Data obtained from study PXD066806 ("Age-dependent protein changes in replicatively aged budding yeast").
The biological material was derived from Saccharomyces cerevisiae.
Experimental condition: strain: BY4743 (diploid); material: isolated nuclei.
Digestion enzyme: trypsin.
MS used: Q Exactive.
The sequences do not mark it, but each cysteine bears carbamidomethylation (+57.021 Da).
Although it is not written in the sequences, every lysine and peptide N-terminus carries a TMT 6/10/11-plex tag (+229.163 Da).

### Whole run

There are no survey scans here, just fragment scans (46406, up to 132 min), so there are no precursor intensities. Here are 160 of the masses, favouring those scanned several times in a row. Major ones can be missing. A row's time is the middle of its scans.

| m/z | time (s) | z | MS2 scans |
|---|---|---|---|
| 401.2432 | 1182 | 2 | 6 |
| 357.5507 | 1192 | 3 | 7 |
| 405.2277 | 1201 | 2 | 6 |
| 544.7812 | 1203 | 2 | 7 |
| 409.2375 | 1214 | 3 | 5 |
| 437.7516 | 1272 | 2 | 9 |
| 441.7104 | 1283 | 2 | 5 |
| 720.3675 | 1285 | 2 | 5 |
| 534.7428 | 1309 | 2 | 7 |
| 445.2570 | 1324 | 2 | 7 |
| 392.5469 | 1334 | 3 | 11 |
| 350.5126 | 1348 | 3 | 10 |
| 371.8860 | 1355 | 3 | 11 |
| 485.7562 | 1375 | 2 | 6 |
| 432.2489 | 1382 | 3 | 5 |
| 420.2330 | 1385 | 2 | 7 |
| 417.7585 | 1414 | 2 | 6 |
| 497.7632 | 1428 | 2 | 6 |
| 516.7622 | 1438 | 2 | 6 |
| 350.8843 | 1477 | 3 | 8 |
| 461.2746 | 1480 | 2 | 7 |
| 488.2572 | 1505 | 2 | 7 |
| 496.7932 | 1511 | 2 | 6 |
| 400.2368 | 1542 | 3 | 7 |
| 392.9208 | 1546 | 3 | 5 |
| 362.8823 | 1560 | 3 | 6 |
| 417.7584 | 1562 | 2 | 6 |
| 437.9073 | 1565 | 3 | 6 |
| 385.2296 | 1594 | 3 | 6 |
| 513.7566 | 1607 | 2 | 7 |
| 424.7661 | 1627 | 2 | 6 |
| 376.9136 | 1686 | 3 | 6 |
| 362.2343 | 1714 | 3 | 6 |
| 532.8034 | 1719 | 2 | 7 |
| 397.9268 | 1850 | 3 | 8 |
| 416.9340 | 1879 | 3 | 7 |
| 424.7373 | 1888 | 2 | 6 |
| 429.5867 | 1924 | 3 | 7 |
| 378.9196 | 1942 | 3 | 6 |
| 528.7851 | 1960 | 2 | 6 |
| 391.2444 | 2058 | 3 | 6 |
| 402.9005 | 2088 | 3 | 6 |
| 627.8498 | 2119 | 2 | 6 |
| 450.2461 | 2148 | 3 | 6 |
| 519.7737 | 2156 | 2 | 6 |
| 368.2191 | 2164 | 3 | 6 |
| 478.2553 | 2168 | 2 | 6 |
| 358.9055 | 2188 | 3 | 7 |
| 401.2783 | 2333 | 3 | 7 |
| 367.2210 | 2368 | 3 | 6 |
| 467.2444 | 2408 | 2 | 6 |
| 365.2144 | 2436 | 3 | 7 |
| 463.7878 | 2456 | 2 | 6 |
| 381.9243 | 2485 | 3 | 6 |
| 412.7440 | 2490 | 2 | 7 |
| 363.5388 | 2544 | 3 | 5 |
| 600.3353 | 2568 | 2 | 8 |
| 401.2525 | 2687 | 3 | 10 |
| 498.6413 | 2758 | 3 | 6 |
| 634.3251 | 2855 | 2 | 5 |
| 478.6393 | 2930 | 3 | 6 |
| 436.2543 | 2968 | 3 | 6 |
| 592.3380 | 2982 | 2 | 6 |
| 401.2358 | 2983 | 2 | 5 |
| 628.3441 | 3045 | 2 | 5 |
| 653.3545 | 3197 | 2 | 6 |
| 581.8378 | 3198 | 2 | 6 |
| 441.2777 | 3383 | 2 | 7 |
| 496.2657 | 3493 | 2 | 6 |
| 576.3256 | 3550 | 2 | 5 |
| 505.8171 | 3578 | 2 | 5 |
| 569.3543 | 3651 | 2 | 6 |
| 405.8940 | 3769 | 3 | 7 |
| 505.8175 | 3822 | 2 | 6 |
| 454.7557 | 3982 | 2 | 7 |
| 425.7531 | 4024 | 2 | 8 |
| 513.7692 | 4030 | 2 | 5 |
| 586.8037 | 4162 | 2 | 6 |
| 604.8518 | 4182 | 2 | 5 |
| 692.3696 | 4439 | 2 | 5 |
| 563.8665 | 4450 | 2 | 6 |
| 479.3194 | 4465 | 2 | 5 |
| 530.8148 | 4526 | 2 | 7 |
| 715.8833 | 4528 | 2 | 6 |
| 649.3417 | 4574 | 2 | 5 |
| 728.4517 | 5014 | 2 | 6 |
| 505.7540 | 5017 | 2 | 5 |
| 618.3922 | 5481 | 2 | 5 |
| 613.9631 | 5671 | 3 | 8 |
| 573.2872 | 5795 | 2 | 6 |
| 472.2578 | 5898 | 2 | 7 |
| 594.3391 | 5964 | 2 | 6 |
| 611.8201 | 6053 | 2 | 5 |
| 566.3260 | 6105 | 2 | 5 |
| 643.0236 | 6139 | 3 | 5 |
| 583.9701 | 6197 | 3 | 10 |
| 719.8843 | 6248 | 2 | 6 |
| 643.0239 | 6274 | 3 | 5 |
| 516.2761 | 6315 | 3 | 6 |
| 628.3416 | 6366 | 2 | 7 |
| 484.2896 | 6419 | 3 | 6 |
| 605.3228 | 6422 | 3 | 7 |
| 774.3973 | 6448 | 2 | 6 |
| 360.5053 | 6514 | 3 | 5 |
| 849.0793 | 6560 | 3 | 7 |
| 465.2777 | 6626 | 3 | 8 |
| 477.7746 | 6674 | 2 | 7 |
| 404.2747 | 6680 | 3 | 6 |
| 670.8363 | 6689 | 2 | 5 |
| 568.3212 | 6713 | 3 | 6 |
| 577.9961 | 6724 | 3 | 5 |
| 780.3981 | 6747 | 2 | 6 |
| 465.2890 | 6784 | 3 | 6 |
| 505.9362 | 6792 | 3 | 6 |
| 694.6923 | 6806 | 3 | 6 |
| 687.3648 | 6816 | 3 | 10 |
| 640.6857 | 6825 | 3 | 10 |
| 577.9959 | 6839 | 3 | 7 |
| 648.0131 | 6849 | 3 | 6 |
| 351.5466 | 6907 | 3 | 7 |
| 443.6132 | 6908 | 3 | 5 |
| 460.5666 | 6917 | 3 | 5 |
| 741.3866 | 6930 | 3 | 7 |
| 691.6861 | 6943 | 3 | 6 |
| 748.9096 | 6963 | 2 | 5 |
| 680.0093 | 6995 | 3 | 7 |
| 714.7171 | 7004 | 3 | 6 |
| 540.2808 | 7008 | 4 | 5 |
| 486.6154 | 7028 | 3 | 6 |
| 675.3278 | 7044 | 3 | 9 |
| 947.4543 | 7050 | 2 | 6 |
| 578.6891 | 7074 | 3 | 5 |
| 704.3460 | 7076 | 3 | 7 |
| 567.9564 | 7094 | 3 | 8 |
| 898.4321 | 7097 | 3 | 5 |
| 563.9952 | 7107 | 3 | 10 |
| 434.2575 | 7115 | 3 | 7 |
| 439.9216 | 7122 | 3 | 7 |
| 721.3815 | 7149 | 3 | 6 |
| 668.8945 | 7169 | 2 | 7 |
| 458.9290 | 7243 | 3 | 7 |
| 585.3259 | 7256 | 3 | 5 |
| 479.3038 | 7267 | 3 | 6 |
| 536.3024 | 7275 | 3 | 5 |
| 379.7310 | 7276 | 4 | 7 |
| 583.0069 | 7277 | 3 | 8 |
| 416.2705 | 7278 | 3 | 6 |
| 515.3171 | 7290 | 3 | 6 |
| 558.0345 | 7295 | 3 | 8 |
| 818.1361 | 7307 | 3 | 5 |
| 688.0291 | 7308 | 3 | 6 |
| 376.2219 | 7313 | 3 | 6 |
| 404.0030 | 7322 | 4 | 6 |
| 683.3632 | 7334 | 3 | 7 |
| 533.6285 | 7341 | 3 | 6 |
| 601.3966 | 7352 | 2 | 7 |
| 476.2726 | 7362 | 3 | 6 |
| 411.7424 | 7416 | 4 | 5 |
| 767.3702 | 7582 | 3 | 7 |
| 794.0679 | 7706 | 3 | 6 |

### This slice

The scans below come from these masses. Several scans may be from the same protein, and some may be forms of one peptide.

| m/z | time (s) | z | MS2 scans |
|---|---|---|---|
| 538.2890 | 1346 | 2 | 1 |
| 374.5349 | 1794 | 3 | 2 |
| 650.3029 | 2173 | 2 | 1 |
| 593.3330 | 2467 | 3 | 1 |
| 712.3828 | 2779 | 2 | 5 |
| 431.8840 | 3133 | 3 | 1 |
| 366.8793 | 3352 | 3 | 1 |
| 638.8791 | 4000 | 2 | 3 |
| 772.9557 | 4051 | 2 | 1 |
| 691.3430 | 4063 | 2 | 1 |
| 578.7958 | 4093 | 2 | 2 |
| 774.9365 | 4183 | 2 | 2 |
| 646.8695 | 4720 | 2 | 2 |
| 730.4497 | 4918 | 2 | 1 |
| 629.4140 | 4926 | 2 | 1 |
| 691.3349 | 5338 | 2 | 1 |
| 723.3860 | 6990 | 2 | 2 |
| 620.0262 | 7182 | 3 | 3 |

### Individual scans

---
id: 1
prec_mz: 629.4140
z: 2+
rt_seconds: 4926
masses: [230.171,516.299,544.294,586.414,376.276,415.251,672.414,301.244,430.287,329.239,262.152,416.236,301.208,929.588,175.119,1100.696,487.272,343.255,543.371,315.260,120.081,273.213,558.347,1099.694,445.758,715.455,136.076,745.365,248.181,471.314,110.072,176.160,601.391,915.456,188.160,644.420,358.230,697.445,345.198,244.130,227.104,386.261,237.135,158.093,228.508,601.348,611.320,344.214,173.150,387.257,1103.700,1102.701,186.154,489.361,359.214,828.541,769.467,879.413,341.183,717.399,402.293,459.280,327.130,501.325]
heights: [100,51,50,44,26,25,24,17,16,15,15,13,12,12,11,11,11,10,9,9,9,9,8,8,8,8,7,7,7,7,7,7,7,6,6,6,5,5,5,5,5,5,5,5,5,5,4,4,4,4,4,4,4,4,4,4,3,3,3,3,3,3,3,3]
Interpretation: VTIEPIK [very high]
Source protein: Small ribosomal subunit protein uS3m (VAR1, P02381)
Peak labels: 230.171 (intact tag); 301.244 (a1+); 329.239 (b1+); 358.230 (y4++); 376.276 (y1+); 402.293 (a2+); 430.287 (b2+); 489.361 (y2+); 543.371 (b3+); 586.414 (y3+); 644.420 (a4+); 672.414 (b4+); 697.445 (y4-H2O+); 715.455 (y4+); 769.467 (b5+); 828.541 (y5+); 929.588 (y6+)

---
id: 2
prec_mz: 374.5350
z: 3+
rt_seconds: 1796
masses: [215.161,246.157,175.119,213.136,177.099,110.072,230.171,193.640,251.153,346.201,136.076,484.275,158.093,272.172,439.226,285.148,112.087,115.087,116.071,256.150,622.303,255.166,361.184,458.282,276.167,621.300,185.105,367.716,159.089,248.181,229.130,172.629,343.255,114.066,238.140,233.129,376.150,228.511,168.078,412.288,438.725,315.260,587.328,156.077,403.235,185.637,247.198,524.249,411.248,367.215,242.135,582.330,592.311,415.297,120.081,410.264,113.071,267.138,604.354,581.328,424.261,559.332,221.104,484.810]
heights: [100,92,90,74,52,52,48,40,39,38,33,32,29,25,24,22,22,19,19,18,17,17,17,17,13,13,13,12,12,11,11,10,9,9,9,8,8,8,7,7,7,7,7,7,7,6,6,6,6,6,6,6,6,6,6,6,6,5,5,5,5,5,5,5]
Interpretation: RDPYDAR [very high]
Source protein: Acyl-CoA desaturase 1 (OLE1, P21147)
Peak labels: 112.087 (imm(R-NH3)); 136.076 (imm(Y)); 158.093 (y1-NH3+); 175.119 (y1+); 193.640 (b1++); 229.130 (y2-NH3+); 230.171 (intact tag); 246.157 (y2+); 251.153 (b2++); 361.184 (y3+); 376.150 (DPY internal); 438.725 (b5++); 484.275 (b2-NH3+); 524.249 (y4+); 581.328 (b3-NH3+); 621.300 (y5+)

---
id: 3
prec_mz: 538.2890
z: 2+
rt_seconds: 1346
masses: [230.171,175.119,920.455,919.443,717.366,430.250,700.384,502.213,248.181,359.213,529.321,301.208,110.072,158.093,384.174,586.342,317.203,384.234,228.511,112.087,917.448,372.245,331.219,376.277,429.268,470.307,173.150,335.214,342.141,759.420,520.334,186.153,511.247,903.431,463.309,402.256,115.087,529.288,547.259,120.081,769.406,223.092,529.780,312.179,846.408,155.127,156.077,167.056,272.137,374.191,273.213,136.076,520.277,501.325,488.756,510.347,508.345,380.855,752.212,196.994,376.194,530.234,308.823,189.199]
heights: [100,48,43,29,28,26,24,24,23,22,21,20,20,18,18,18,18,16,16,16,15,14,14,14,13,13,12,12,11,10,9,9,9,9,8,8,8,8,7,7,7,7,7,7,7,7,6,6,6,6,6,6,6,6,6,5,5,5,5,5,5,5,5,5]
Interpretation: EAVGNSNR [moderate]
Source protein: tRNA (guanine(26)-N(2))-dimethyltransferase, mitochondrial (TRM1, P15565), if the peptide is right
Peak labels: 112.087 (imm(R-NH3)); 158.093 (y1-NH3+); 175.119 (y1+); 230.171 (intact tag); 272.137 (y2-NH3+); 331.219 (a1+); 359.213 (b1+); 376.194 (y3+); 402.256 (a2+); 430.250 (b2+); 501.325 (a3+); 529.288 (prec-H2O++); 529.321 (b3+); 529.780 (prec-NH3++); 530.234 (y5-NH3+); 547.259 (y5+); 586.342 (b4+); 700.384 (b5+); 717.366 (y7+); 769.406 (b6-H2O+)

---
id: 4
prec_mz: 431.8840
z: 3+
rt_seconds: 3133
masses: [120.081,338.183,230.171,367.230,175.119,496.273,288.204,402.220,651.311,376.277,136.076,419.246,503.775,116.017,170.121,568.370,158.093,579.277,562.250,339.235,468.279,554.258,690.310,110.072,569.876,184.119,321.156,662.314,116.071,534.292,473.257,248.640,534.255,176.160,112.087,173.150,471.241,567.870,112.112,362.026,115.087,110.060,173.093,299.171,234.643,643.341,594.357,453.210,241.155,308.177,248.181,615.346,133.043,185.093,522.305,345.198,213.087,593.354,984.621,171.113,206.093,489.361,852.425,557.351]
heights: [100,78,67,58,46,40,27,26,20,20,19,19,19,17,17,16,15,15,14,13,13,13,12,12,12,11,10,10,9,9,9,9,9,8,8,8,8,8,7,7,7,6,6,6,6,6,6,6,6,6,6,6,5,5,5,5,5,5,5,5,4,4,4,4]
Interpretation: HEFPTDYR [very high]
Source protein: Acyl-CoA desaturase 1 (OLE1, P21147)
Peak labels: 110.072 (imm(H)); 112.087 (imm(R-NH3)); 120.081 (imm(F)); 136.076 (imm(Y)); 158.093 (y1-NH3+); 175.119 (y1+); 184.119 (b1++); 230.171 (intact tag); 248.640 (b2++); 321.156 (y2-NH3+); 338.183 (y2+); 339.235 (a1+); 367.230 (b1+); 453.210 (y3+); 468.279 (a2+); 496.273 (b2+); 554.258 (y4+); 615.346 (a3+); 643.341 (b3+); 651.311 (y5+)

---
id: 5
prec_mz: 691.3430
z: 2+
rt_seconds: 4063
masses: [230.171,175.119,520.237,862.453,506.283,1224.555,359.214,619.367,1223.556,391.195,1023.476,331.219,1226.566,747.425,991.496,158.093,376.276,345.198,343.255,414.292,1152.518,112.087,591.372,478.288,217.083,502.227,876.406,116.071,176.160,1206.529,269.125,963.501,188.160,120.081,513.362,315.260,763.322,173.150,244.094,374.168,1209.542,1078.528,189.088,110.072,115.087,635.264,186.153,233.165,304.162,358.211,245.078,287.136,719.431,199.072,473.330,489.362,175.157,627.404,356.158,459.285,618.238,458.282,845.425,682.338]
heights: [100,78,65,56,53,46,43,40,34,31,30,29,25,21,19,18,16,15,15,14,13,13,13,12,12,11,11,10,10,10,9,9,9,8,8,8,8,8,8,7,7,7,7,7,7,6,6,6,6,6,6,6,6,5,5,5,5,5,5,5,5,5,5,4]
Interpretation: EFLQDESER [very high]
Source protein: Large ribosomal subunit protein uL29m (MRPL4, P36517)
Peak labels: 112.087 (imm(R-NH3)); 120.081 (imm(F)); 158.093 (y1-NH3+); 175.119 (y1+); 189.088 (ES-CO internal); 199.072 (ES-H2O internal); 217.083 (ES internal); 230.171 (intact tag); 244.094 (QD internal); 245.078 (DE internal); 287.136 (y2-NH3+); 304.162 (y2+); 331.219 (a1+); 359.214 (b1+); 374.168 (y3-NH3+); 391.195 (y3+); 478.288 (a2+); 502.227 (y4-H2O+); 506.283 (b2+); 520.237 (y4+); 591.372 (a3+); 618.238 (y5-NH3+); 619.367 (b3+); 635.264 (y5+); 682.338 (prec-H2O++); 719.431 (a4+); 747.425 (b4+); 763.322 (y6+); 845.425 (b5-NH3+); 862.453 (b5+); 876.406 (y7+); 963.501 (a6+); 991.496 (b6+); 1023.476 (y8+); 1078.528 (b7+)

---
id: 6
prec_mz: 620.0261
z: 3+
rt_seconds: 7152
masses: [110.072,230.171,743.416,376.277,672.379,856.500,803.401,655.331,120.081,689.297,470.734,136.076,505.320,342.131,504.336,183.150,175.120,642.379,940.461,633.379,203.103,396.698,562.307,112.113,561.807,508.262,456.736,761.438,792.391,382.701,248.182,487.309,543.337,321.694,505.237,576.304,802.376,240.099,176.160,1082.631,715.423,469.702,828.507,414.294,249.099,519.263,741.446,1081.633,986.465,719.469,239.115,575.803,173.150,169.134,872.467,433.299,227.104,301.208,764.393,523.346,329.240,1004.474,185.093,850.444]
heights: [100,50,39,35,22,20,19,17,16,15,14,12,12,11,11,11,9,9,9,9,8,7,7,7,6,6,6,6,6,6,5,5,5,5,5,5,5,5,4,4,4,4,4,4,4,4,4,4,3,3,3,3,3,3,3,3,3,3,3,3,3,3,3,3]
Interpretation: AIEEALIQQEQK [very high]
Source protein: Acyl-CoA desaturase 1 (OLE1, P21147)
Peak labels: 230.171 (intact tag); 301.208 (b1+); 376.277 (y1+); 414.294 (b2+); 487.309 (y2-NH3+); 504.336 (y2+); 543.337 (b3+); 633.379 (y3+); 672.379 (b4+); 715.423 (a5+); 743.416 (b5+); 761.438 (y4+); 828.507 (a6+); 856.500 (b6+); 872.467 (y5-NH3+)

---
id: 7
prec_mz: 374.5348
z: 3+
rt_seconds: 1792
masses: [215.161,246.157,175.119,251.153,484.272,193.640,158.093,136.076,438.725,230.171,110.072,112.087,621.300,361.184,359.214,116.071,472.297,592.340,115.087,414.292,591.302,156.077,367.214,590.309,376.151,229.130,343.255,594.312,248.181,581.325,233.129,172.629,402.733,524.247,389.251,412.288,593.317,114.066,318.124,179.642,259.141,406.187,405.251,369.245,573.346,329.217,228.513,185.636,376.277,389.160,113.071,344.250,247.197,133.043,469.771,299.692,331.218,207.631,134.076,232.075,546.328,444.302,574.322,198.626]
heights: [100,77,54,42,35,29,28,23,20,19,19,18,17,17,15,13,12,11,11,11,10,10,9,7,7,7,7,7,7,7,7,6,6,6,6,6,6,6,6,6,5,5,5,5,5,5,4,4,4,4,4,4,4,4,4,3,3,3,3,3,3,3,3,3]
The same precursor as scan 2 and at about the same time. The peaks in common include that scan's b1++, b2++, b5++, y1+, y2+, y3+, y4+ and y5+.
Interpretation: RDPYDAR [very high]
Source protein: Acyl-CoA desaturase 1 (OLE1, P21147)
Peak labels: 112.087 (imm(R-NH3)); 136.076 (imm(Y)); 158.093 (y1-NH3+); 175.119 (y1+); 193.640 (b1++); 229.130 (y2-NH3+); 230.171 (intact tag); 246.157 (y2+); 251.153 (b2++); 361.184 (y3+); 376.151 (DPY internal); 438.725 (b5++); 484.272 (b2-NH3+); 524.247 (y4+); 581.325 (b3-NH3+); 621.300 (y5+)

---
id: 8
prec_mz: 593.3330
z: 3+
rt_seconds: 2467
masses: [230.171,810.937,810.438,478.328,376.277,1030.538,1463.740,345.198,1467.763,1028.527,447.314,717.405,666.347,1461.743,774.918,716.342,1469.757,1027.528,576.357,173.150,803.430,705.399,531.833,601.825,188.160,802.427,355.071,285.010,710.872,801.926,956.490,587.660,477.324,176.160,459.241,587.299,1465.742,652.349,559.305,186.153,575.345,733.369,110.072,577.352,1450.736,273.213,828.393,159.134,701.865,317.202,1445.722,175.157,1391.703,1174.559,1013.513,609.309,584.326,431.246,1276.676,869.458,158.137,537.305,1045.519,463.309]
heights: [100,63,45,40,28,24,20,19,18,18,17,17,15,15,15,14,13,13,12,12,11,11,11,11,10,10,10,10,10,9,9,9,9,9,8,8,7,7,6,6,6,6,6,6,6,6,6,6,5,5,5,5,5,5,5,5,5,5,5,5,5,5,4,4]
Interpretation: DNQEKEEAK [very high]
Source protein: Acyl-CoA desaturase 1 (OLE1, P21147)
Peak labels: 230.171 (intact tag); 317.202 (a1+); 345.198 (b1+); 376.277 (y1+); 431.246 (a2+); 447.314 (y2+); 459.241 (b2+); 531.833 (y5++); 537.305 (b5++); 559.305 (a3+); 576.357 (y3+); 587.299 (b3+); 587.660 (prec-NH3+++); 601.825 (b6++); 666.347 (b7++); 701.865 (b8++); 705.399 (y4+); 716.342 (b4+); 717.405 (y8++)

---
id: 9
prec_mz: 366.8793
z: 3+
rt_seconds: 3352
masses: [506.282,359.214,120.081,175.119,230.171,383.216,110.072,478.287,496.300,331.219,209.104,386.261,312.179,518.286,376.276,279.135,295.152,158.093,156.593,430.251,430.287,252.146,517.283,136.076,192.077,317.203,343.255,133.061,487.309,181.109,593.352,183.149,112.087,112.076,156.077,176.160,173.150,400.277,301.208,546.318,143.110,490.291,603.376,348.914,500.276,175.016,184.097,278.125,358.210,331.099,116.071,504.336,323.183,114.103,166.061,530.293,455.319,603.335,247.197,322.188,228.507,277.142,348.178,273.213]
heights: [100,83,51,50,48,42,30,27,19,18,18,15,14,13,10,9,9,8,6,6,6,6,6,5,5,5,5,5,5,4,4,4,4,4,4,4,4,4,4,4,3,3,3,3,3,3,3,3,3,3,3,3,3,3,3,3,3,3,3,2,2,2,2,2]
Interpretation: EFPLAHR [very high]
Source protein: 5-aminolevulinate synthase, mitochondrial (HEM1, P09950)
Peak labels: 110.072 (imm(H)); 112.087 (imm(R-NH3)); 120.081 (imm(F)); 156.593 (y2++); 158.093 (y1-NH3+); 175.119 (y1+); 181.109 (AH-CO internal); 209.104 (AH internal); 230.171 (intact tag); 295.152 (y2-NH3+); 312.179 (y2+); 322.188 (LAH internal); 331.219 (a1+); 358.210 (FPL internal); 359.214 (b1+); 383.216 (y3+); 478.287 (a2+); 496.300 (y4+); 506.282 (b2+); 593.352 (y5+); 603.335 (b3+)

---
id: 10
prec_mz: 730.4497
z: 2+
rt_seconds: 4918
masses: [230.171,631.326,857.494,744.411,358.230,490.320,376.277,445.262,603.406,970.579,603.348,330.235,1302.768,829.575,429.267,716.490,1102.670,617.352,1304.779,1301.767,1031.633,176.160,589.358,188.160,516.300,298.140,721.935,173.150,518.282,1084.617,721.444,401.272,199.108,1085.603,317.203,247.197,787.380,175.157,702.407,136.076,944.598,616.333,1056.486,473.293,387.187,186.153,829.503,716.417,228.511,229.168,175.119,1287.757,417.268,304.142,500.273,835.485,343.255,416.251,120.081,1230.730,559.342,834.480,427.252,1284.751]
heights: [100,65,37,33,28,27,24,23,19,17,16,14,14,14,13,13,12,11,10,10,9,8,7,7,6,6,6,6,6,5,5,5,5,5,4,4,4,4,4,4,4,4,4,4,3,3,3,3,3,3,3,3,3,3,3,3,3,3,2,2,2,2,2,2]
Interpretation: QASDILINK [very high]
Source protein: 5-aminolevulinate synthase, mitochondrial (HEM1, P09950)
Peak labels: 230.171 (intact tag); 330.235 (a1+); 358.230 (b1+); 376.277 (y1+); 387.187 (ASDI internal); 401.272 (a2+); 429.267 (b2+); 473.293 (y2-NH3+); 490.320 (y2+); 516.300 (b3+); 603.406 (y3+); 631.326 (b4+); 716.417 (a5+); 716.490 (y4+); 721.444 (prec-H2O++); 721.935 (prec-NH3++); 744.411 (b5+); 829.503 (a6+); 829.575 (y5+); 857.494 (b6+); 944.598 (y6+); 970.579 (b7+); 1031.633 (y7+); 1084.617 (b8+); 1102.670 (y8+)

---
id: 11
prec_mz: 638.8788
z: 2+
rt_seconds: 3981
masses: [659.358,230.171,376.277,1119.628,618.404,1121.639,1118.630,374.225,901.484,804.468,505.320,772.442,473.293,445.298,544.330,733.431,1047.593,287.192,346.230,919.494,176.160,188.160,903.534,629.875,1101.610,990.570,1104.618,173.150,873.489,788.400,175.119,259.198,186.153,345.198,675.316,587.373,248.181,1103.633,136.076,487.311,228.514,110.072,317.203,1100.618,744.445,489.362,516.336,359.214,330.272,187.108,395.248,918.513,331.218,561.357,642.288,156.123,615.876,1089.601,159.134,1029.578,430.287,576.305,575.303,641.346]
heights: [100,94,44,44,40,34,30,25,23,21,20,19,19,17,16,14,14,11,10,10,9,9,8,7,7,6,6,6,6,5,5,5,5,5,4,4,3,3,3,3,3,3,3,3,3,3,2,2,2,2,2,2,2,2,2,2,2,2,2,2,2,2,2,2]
Interpretation: GSVADIEK [very high]
Source protein: 5-aminolevulinate synthase, mitochondrial (HEM1, P09950)
Peak labels: 187.108 (SV internal); 230.171 (intact tag); 259.198 (a1+); 287.192 (b1+); 346.230 (a2+); 374.225 (b2+); 376.277 (y1+); 445.298 (a3+); 473.293 (b3+); 487.311 (y2-H2O+); 505.320 (y2+); 516.336 (a4+); 544.330 (b4+); 618.404 (y3+); 629.875 (prec-H2O++); 641.346 (b5-H2O+); 659.358 (b5+); 733.431 (y4+); 744.445 (a6+); 772.442 (b6+); 804.468 (y5+); 873.489 (a7+); 901.484 (b7+); 903.534 (y6+); 990.570 (y7+)

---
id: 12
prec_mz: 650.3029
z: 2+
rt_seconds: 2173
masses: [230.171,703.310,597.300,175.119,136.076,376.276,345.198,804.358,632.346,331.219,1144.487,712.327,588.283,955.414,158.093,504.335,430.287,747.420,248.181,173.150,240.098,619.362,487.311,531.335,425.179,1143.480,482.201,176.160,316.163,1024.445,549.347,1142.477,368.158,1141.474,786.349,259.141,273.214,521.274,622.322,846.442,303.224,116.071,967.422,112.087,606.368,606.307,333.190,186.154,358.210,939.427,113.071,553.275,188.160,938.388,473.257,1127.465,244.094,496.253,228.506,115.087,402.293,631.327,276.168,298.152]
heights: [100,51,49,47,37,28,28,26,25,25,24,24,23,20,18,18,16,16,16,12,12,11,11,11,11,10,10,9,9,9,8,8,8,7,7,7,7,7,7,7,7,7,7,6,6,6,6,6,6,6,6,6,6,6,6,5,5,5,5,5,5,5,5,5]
Interpretation: DQDDTYGTR [very high]
Source protein: tRNA (guanine(26)-N(2))-dimethyltransferase, mitochondrial (TRM1, P15565)
Peak labels: 112.087 (imm(R-NH3)); 136.076 (imm(Y)); 158.093 (y1-NH3+); 175.119 (y1+); 230.171 (intact tag); 244.094 (QD internal); 259.141 (y2-NH3+); 276.168 (y2+); 316.163 (y3-NH3+); 333.190 (y3+); 345.198 (b1+); 473.257 (b2+); 496.253 (y4+); 588.283 (b3+); 597.300 (y5+); 703.310 (b4+); 712.327 (y6+); 786.349 (b5-H2O+); 804.358 (b5+); 938.388 (y8-NH3+); 939.427 (a6+); 955.414 (y8+); 967.422 (b6+); 1024.445 (b7+)

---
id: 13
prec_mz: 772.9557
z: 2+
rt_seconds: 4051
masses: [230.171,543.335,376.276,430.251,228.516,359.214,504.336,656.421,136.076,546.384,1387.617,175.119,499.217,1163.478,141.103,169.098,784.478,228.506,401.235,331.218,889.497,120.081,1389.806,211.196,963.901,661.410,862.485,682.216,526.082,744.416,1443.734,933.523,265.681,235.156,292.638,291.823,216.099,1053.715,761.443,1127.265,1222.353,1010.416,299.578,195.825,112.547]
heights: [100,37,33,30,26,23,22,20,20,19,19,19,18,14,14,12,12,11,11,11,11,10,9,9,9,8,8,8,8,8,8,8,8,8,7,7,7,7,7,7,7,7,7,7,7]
Against scan 6, this peptide measures about 313.16 Da lighter. Shared peaks include that scan's y1+, y2+ and y4+. Moved by the same mass: scan 6's b4+ to 359.214 (b1+ here), b5+ to 430.251 (b2+ here), b6+ to 543.335 (b3+ here).
Interpretation: EALIQQEQK [very high]
Source protein: Acyl-CoA desaturase 1 (OLE1, P21147)
Peak labels: 230.171 (intact tag); 331.218 (a1+); 359.214 (b1+); 376.276 (y1+); 430.251 (b2+); 504.336 (y2+); 543.335 (b3+); 656.421 (b4+); 744.416 (y4-NH3+); 761.443 (y4+); 784.478 (b5+); 889.497 (y5+)

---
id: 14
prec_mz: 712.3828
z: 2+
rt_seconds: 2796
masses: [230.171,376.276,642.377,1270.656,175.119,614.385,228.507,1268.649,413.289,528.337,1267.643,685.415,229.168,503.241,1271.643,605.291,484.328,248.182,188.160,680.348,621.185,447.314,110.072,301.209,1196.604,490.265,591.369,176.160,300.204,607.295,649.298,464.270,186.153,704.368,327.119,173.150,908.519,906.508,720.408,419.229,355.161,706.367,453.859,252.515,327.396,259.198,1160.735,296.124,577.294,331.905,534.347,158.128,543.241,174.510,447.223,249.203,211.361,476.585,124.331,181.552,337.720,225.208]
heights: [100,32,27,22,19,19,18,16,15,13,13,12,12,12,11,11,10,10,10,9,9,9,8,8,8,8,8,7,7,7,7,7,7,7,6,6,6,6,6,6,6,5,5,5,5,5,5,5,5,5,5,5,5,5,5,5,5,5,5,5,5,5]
Interpretation: GCASVEGSAK [very high]
Source protein: Acyl-CoA desaturase 1 (OLE1, P21147)
Peak labels: 230.171 (intact tag); 259.198 (a1+); 376.276 (y1+); 419.229 (a2+); 447.223 (b2+); 447.314 (y2+); 490.265 (a3+); 534.347 (y3+); 577.294 (a4+); 591.369 (y4+); 605.291 (b4+); 704.368 (b5+); 720.408 (y5+); 906.508 (y7+)

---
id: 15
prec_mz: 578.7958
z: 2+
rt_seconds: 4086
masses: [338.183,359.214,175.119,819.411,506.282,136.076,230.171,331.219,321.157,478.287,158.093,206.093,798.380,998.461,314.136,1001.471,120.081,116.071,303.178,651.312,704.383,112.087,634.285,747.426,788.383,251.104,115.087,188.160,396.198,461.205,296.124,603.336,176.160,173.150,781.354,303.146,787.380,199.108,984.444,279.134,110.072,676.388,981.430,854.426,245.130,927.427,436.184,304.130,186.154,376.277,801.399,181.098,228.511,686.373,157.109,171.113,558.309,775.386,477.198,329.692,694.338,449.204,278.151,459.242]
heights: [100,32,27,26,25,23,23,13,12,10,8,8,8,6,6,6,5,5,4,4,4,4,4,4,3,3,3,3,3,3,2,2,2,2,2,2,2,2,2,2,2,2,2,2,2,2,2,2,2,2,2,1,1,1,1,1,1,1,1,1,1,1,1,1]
Relative to scan 4, the neutral mass is about 137.05 Da lighter. Shared peaks include that scan's y1+, y2+ and y5+. Moved by the same mass: scan 4's b2+ to 359.214 (b1+ here), b3+ to 506.282 (b2+ here).
Interpretation: EFPTDYR [very high]
Source protein: Acyl-CoA desaturase 1 (OLE1, P21147)
Peak labels: 112.087 (imm(R-NH3)); 120.081 (imm(F)); 136.076 (imm(Y)); 157.109 (y1-H2O+); 158.093 (y1-NH3+); 171.113 (PT-CO internal); 175.119 (y1+); 181.098 (PT-H2O internal); 199.108 (PT internal); 230.171 (intact tag); 245.130 (FP internal); 296.124 (PTD-H2O internal); 314.136 (PTD internal); 321.157 (y2-NH3+); 331.219 (a1+); 338.183 (y2+); 359.214 (b1+); 436.184 (y3-NH3+); 461.205 (FPTD internal); 477.198 (PTDY internal); 478.287 (a2+); 506.282 (b2+); 603.336 (b3+); 634.285 (y5-NH3+); 651.312 (y5+); 676.388 (a4+); 686.373 (b4-H2O+); 704.383 (b4+); 781.354 (y6-NH3+); 798.380 (y6+); 801.399 (b5-H2O+); 819.411 (b5+)

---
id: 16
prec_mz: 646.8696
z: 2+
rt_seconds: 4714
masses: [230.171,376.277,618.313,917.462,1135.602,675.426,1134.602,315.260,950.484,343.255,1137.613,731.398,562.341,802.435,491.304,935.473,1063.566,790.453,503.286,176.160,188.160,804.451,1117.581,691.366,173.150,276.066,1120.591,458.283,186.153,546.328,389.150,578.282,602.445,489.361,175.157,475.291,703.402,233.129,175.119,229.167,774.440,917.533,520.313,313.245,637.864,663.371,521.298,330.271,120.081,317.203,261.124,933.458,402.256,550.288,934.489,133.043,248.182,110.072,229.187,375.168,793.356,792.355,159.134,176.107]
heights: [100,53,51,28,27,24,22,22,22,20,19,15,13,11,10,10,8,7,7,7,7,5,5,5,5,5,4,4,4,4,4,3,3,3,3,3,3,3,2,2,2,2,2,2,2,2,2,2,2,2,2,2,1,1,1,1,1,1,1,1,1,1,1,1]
Interpretation: ICDLADK [high]
Source protein: 5-aminolevulinate synthase, mitochondrial (HEM1, P09950)
Peak labels: 133.043 (imm(C(cam))); 230.171 (intact tag); 276.066 (CD internal); 315.260 (a1+); 343.255 (b1+); 376.277 (y1+); 389.150 (CDL internal); 475.291 (a2+); 491.304 (y2+); 503.286 (b2+); 562.341 (y3+); 618.313 (b3+); 637.864 (prec-H2O++); 675.426 (y4+); 703.402 (a4+); 731.398 (b4+); 774.440 (a5+); 790.453 (y5+); 802.435 (b5+); 917.462 (b6+); 933.458 (y6-NH3+); 950.484 (y6+)

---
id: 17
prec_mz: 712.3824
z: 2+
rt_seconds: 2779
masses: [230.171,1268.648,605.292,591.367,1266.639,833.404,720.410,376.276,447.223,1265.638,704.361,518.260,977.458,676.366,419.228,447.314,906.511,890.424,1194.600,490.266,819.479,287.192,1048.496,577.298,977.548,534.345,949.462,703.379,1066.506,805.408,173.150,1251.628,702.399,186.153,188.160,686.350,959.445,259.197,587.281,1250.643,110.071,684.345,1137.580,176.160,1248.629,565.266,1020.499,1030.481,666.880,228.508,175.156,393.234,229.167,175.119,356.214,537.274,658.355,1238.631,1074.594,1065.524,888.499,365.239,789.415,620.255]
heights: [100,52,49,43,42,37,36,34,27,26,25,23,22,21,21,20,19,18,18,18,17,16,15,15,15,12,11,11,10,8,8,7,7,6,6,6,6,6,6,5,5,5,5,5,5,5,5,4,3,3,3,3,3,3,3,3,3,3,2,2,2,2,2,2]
Same precursor as scan 14 and at about the same time. The peaks in common include scan 14's b4+, b5+, y1+, y2+, y3+, y4+, y5+ and y7+.
Interpretation: GCASVEGSAK [very high]
Source protein: Acyl-CoA desaturase 1 (OLE1, P21147)
Peak labels: 230.171 (intact tag); 259.197 (a1+); 287.192 (b1+); 376.276 (y1+); 419.228 (a2+); 447.223 (b2+); 447.314 (y2+); 490.266 (a3+); 518.260 (b3+); 534.345 (y3+); 577.298 (a4+); 587.281 (b4-H2O+); 591.367 (y4+); 605.292 (b4+); 676.366 (a5+); 686.350 (b5-H2O+); 702.399 (y5-H2O+); 703.379 (prec-H2O++); 704.361 (b5+); 720.410 (y5+); 805.408 (a6+); 819.479 (y6+); 833.404 (b6+); 888.499 (y7-H2O+); 890.424 (b7+); 906.511 (y7+); 949.462 (a8+); 959.445 (b8-H2O+); 977.458 (b8+); 977.548 (y8+); 1020.499 (a9+); 1030.481 (b9-H2O+); 1048.496 (b9+); 1137.580 (y9+)

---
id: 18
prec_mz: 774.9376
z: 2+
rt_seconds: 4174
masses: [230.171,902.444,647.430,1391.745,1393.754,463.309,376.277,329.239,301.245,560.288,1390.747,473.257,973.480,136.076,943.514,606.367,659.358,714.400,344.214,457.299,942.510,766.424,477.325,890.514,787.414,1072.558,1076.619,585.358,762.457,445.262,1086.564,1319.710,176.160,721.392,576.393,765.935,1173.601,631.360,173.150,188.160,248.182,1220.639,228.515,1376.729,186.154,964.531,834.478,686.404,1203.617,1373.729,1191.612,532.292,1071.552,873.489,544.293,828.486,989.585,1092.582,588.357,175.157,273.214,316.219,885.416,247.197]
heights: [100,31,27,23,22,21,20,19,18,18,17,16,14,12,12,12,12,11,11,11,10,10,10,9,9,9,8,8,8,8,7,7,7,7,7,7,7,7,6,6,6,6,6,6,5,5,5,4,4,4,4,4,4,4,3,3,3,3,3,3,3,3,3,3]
Interpretation: NESVQDAISK [very high]
Source protein: Serine/arginine (SR)-type shuttling mRNA binding protein GBP2 (GBP2, P25555)
Peak labels: 230.171 (intact tag); 316.219 (a1+); 344.214 (b1+); 376.277 (y1+); 445.262 (a2+); 463.309 (y2+); 473.257 (b2+); 532.292 (a3+); 560.288 (b3+); 576.393 (y3+); 631.360 (a4+); 647.430 (y4+); 659.358 (b4+); 762.457 (y5+); 765.935 (prec-H2O++); 766.424 (prec-NH3++); 787.414 (b5+); 873.489 (y6-NH3+); 885.416 (b6-NH3+); 890.514 (y6+); 902.444 (b6+); 973.480 (b7+); 989.585 (y7+); 1076.619 (y8+); 1086.564 (b8+); 1173.601 (b9+)

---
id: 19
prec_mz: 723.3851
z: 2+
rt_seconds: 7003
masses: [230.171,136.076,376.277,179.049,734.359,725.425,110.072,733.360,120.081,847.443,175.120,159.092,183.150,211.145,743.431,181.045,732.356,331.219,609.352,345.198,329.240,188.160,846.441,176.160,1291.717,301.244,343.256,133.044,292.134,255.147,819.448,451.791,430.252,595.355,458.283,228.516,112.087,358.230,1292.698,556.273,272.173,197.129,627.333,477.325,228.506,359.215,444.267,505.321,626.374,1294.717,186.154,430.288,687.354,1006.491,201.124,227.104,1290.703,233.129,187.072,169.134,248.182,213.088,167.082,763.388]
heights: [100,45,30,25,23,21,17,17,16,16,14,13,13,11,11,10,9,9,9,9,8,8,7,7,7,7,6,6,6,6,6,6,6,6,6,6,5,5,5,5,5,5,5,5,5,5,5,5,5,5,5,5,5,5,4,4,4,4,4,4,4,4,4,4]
Interpretation: unknown

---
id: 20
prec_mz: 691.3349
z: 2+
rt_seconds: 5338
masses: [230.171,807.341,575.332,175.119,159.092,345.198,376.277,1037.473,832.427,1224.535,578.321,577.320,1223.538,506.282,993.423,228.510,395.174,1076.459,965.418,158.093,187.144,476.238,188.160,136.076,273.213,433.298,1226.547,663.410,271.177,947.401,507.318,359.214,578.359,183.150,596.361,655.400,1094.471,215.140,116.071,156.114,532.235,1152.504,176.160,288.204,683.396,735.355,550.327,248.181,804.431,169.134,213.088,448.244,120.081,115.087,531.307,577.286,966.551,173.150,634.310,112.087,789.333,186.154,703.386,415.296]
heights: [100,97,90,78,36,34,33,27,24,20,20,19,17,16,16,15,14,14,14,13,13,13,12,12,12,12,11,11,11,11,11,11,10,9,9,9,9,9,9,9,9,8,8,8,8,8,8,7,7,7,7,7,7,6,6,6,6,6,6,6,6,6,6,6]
Interpretation: DMTDDWTIR [very high]
Source protein: Acyl-CoA desaturase 1 (OLE1, P21147)
Peak labels: 112.087 (imm(R-NH3)); 158.093 (y1-NH3+); 159.092 (imm(W)); 175.119 (y1+); 187.144 (TI-CO internal); 215.140 (TI internal); 230.171 (intact tag); 271.177 (y2-NH3+); 288.204 (y2+); 345.198 (b1+); 448.244 (a2+); 476.238 (b2+); 575.332 (y4+); 577.286 (b3+); 789.333 (b5-H2O+); 807.341 (b5+); 993.423 (b6+); 1037.473 (y8+); 1076.459 (b7-H2O+); 1094.471 (b7+)

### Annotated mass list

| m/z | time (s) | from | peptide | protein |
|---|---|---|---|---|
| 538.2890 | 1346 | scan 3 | EAVGNSNR (uncertain) | TRM1, if the peptide is right |
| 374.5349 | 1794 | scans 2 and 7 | RDPYDAR | OLE1 |
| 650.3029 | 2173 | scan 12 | DQDDTYGTR | TRM1 |
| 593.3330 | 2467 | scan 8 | DNQEKEEAK | OLE1 |
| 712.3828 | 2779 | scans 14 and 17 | GCASVEGSAK | OLE1 |
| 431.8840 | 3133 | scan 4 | HEFPTDYR | OLE1 |
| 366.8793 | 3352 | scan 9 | EFPLAHR | HEM1 |
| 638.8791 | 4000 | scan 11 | GSVADIEK | HEM1 |
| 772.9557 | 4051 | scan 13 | EALIQQEQK | OLE1 |
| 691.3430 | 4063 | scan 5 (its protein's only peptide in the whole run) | EFLQDESER | MRPL4 (rests on one peptide) |
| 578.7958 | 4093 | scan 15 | EFPTDYR | OLE1 |
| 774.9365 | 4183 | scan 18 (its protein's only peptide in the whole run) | NESVQDAISK | GBP2 (rests on one peptide) |
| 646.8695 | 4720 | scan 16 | ICDLADK | HEM1 |
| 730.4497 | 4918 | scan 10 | QASDILINK | HEM1 |
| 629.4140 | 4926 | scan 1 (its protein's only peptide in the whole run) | VTIEPIK | VAR1 (rests on one peptide) |
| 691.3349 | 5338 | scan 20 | DMTDDWTIR | OLE1 |
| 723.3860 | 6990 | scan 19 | unlabelled | - |
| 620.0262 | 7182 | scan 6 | AIEEALIQQEQK | OLE1 |

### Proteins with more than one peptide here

- Scans 2, 4, 6, 7, 8, 13, 14, 15, 17 and 20: 8 peptides of Acyl-CoA desaturase 1 (OLE1, P21147). These scans cover residues 84-92, 183-192, 209-215, 242-250, 339-346 and 380-391 of its 510 residues.
- Scans 9, 10, 11 and 16: 4 peptides of 5-aminolevulinate synthase, mitochondrial (HEM1, P09950). These scans cover residues 102-108, 259-273 and 432-440 of its 548 residues.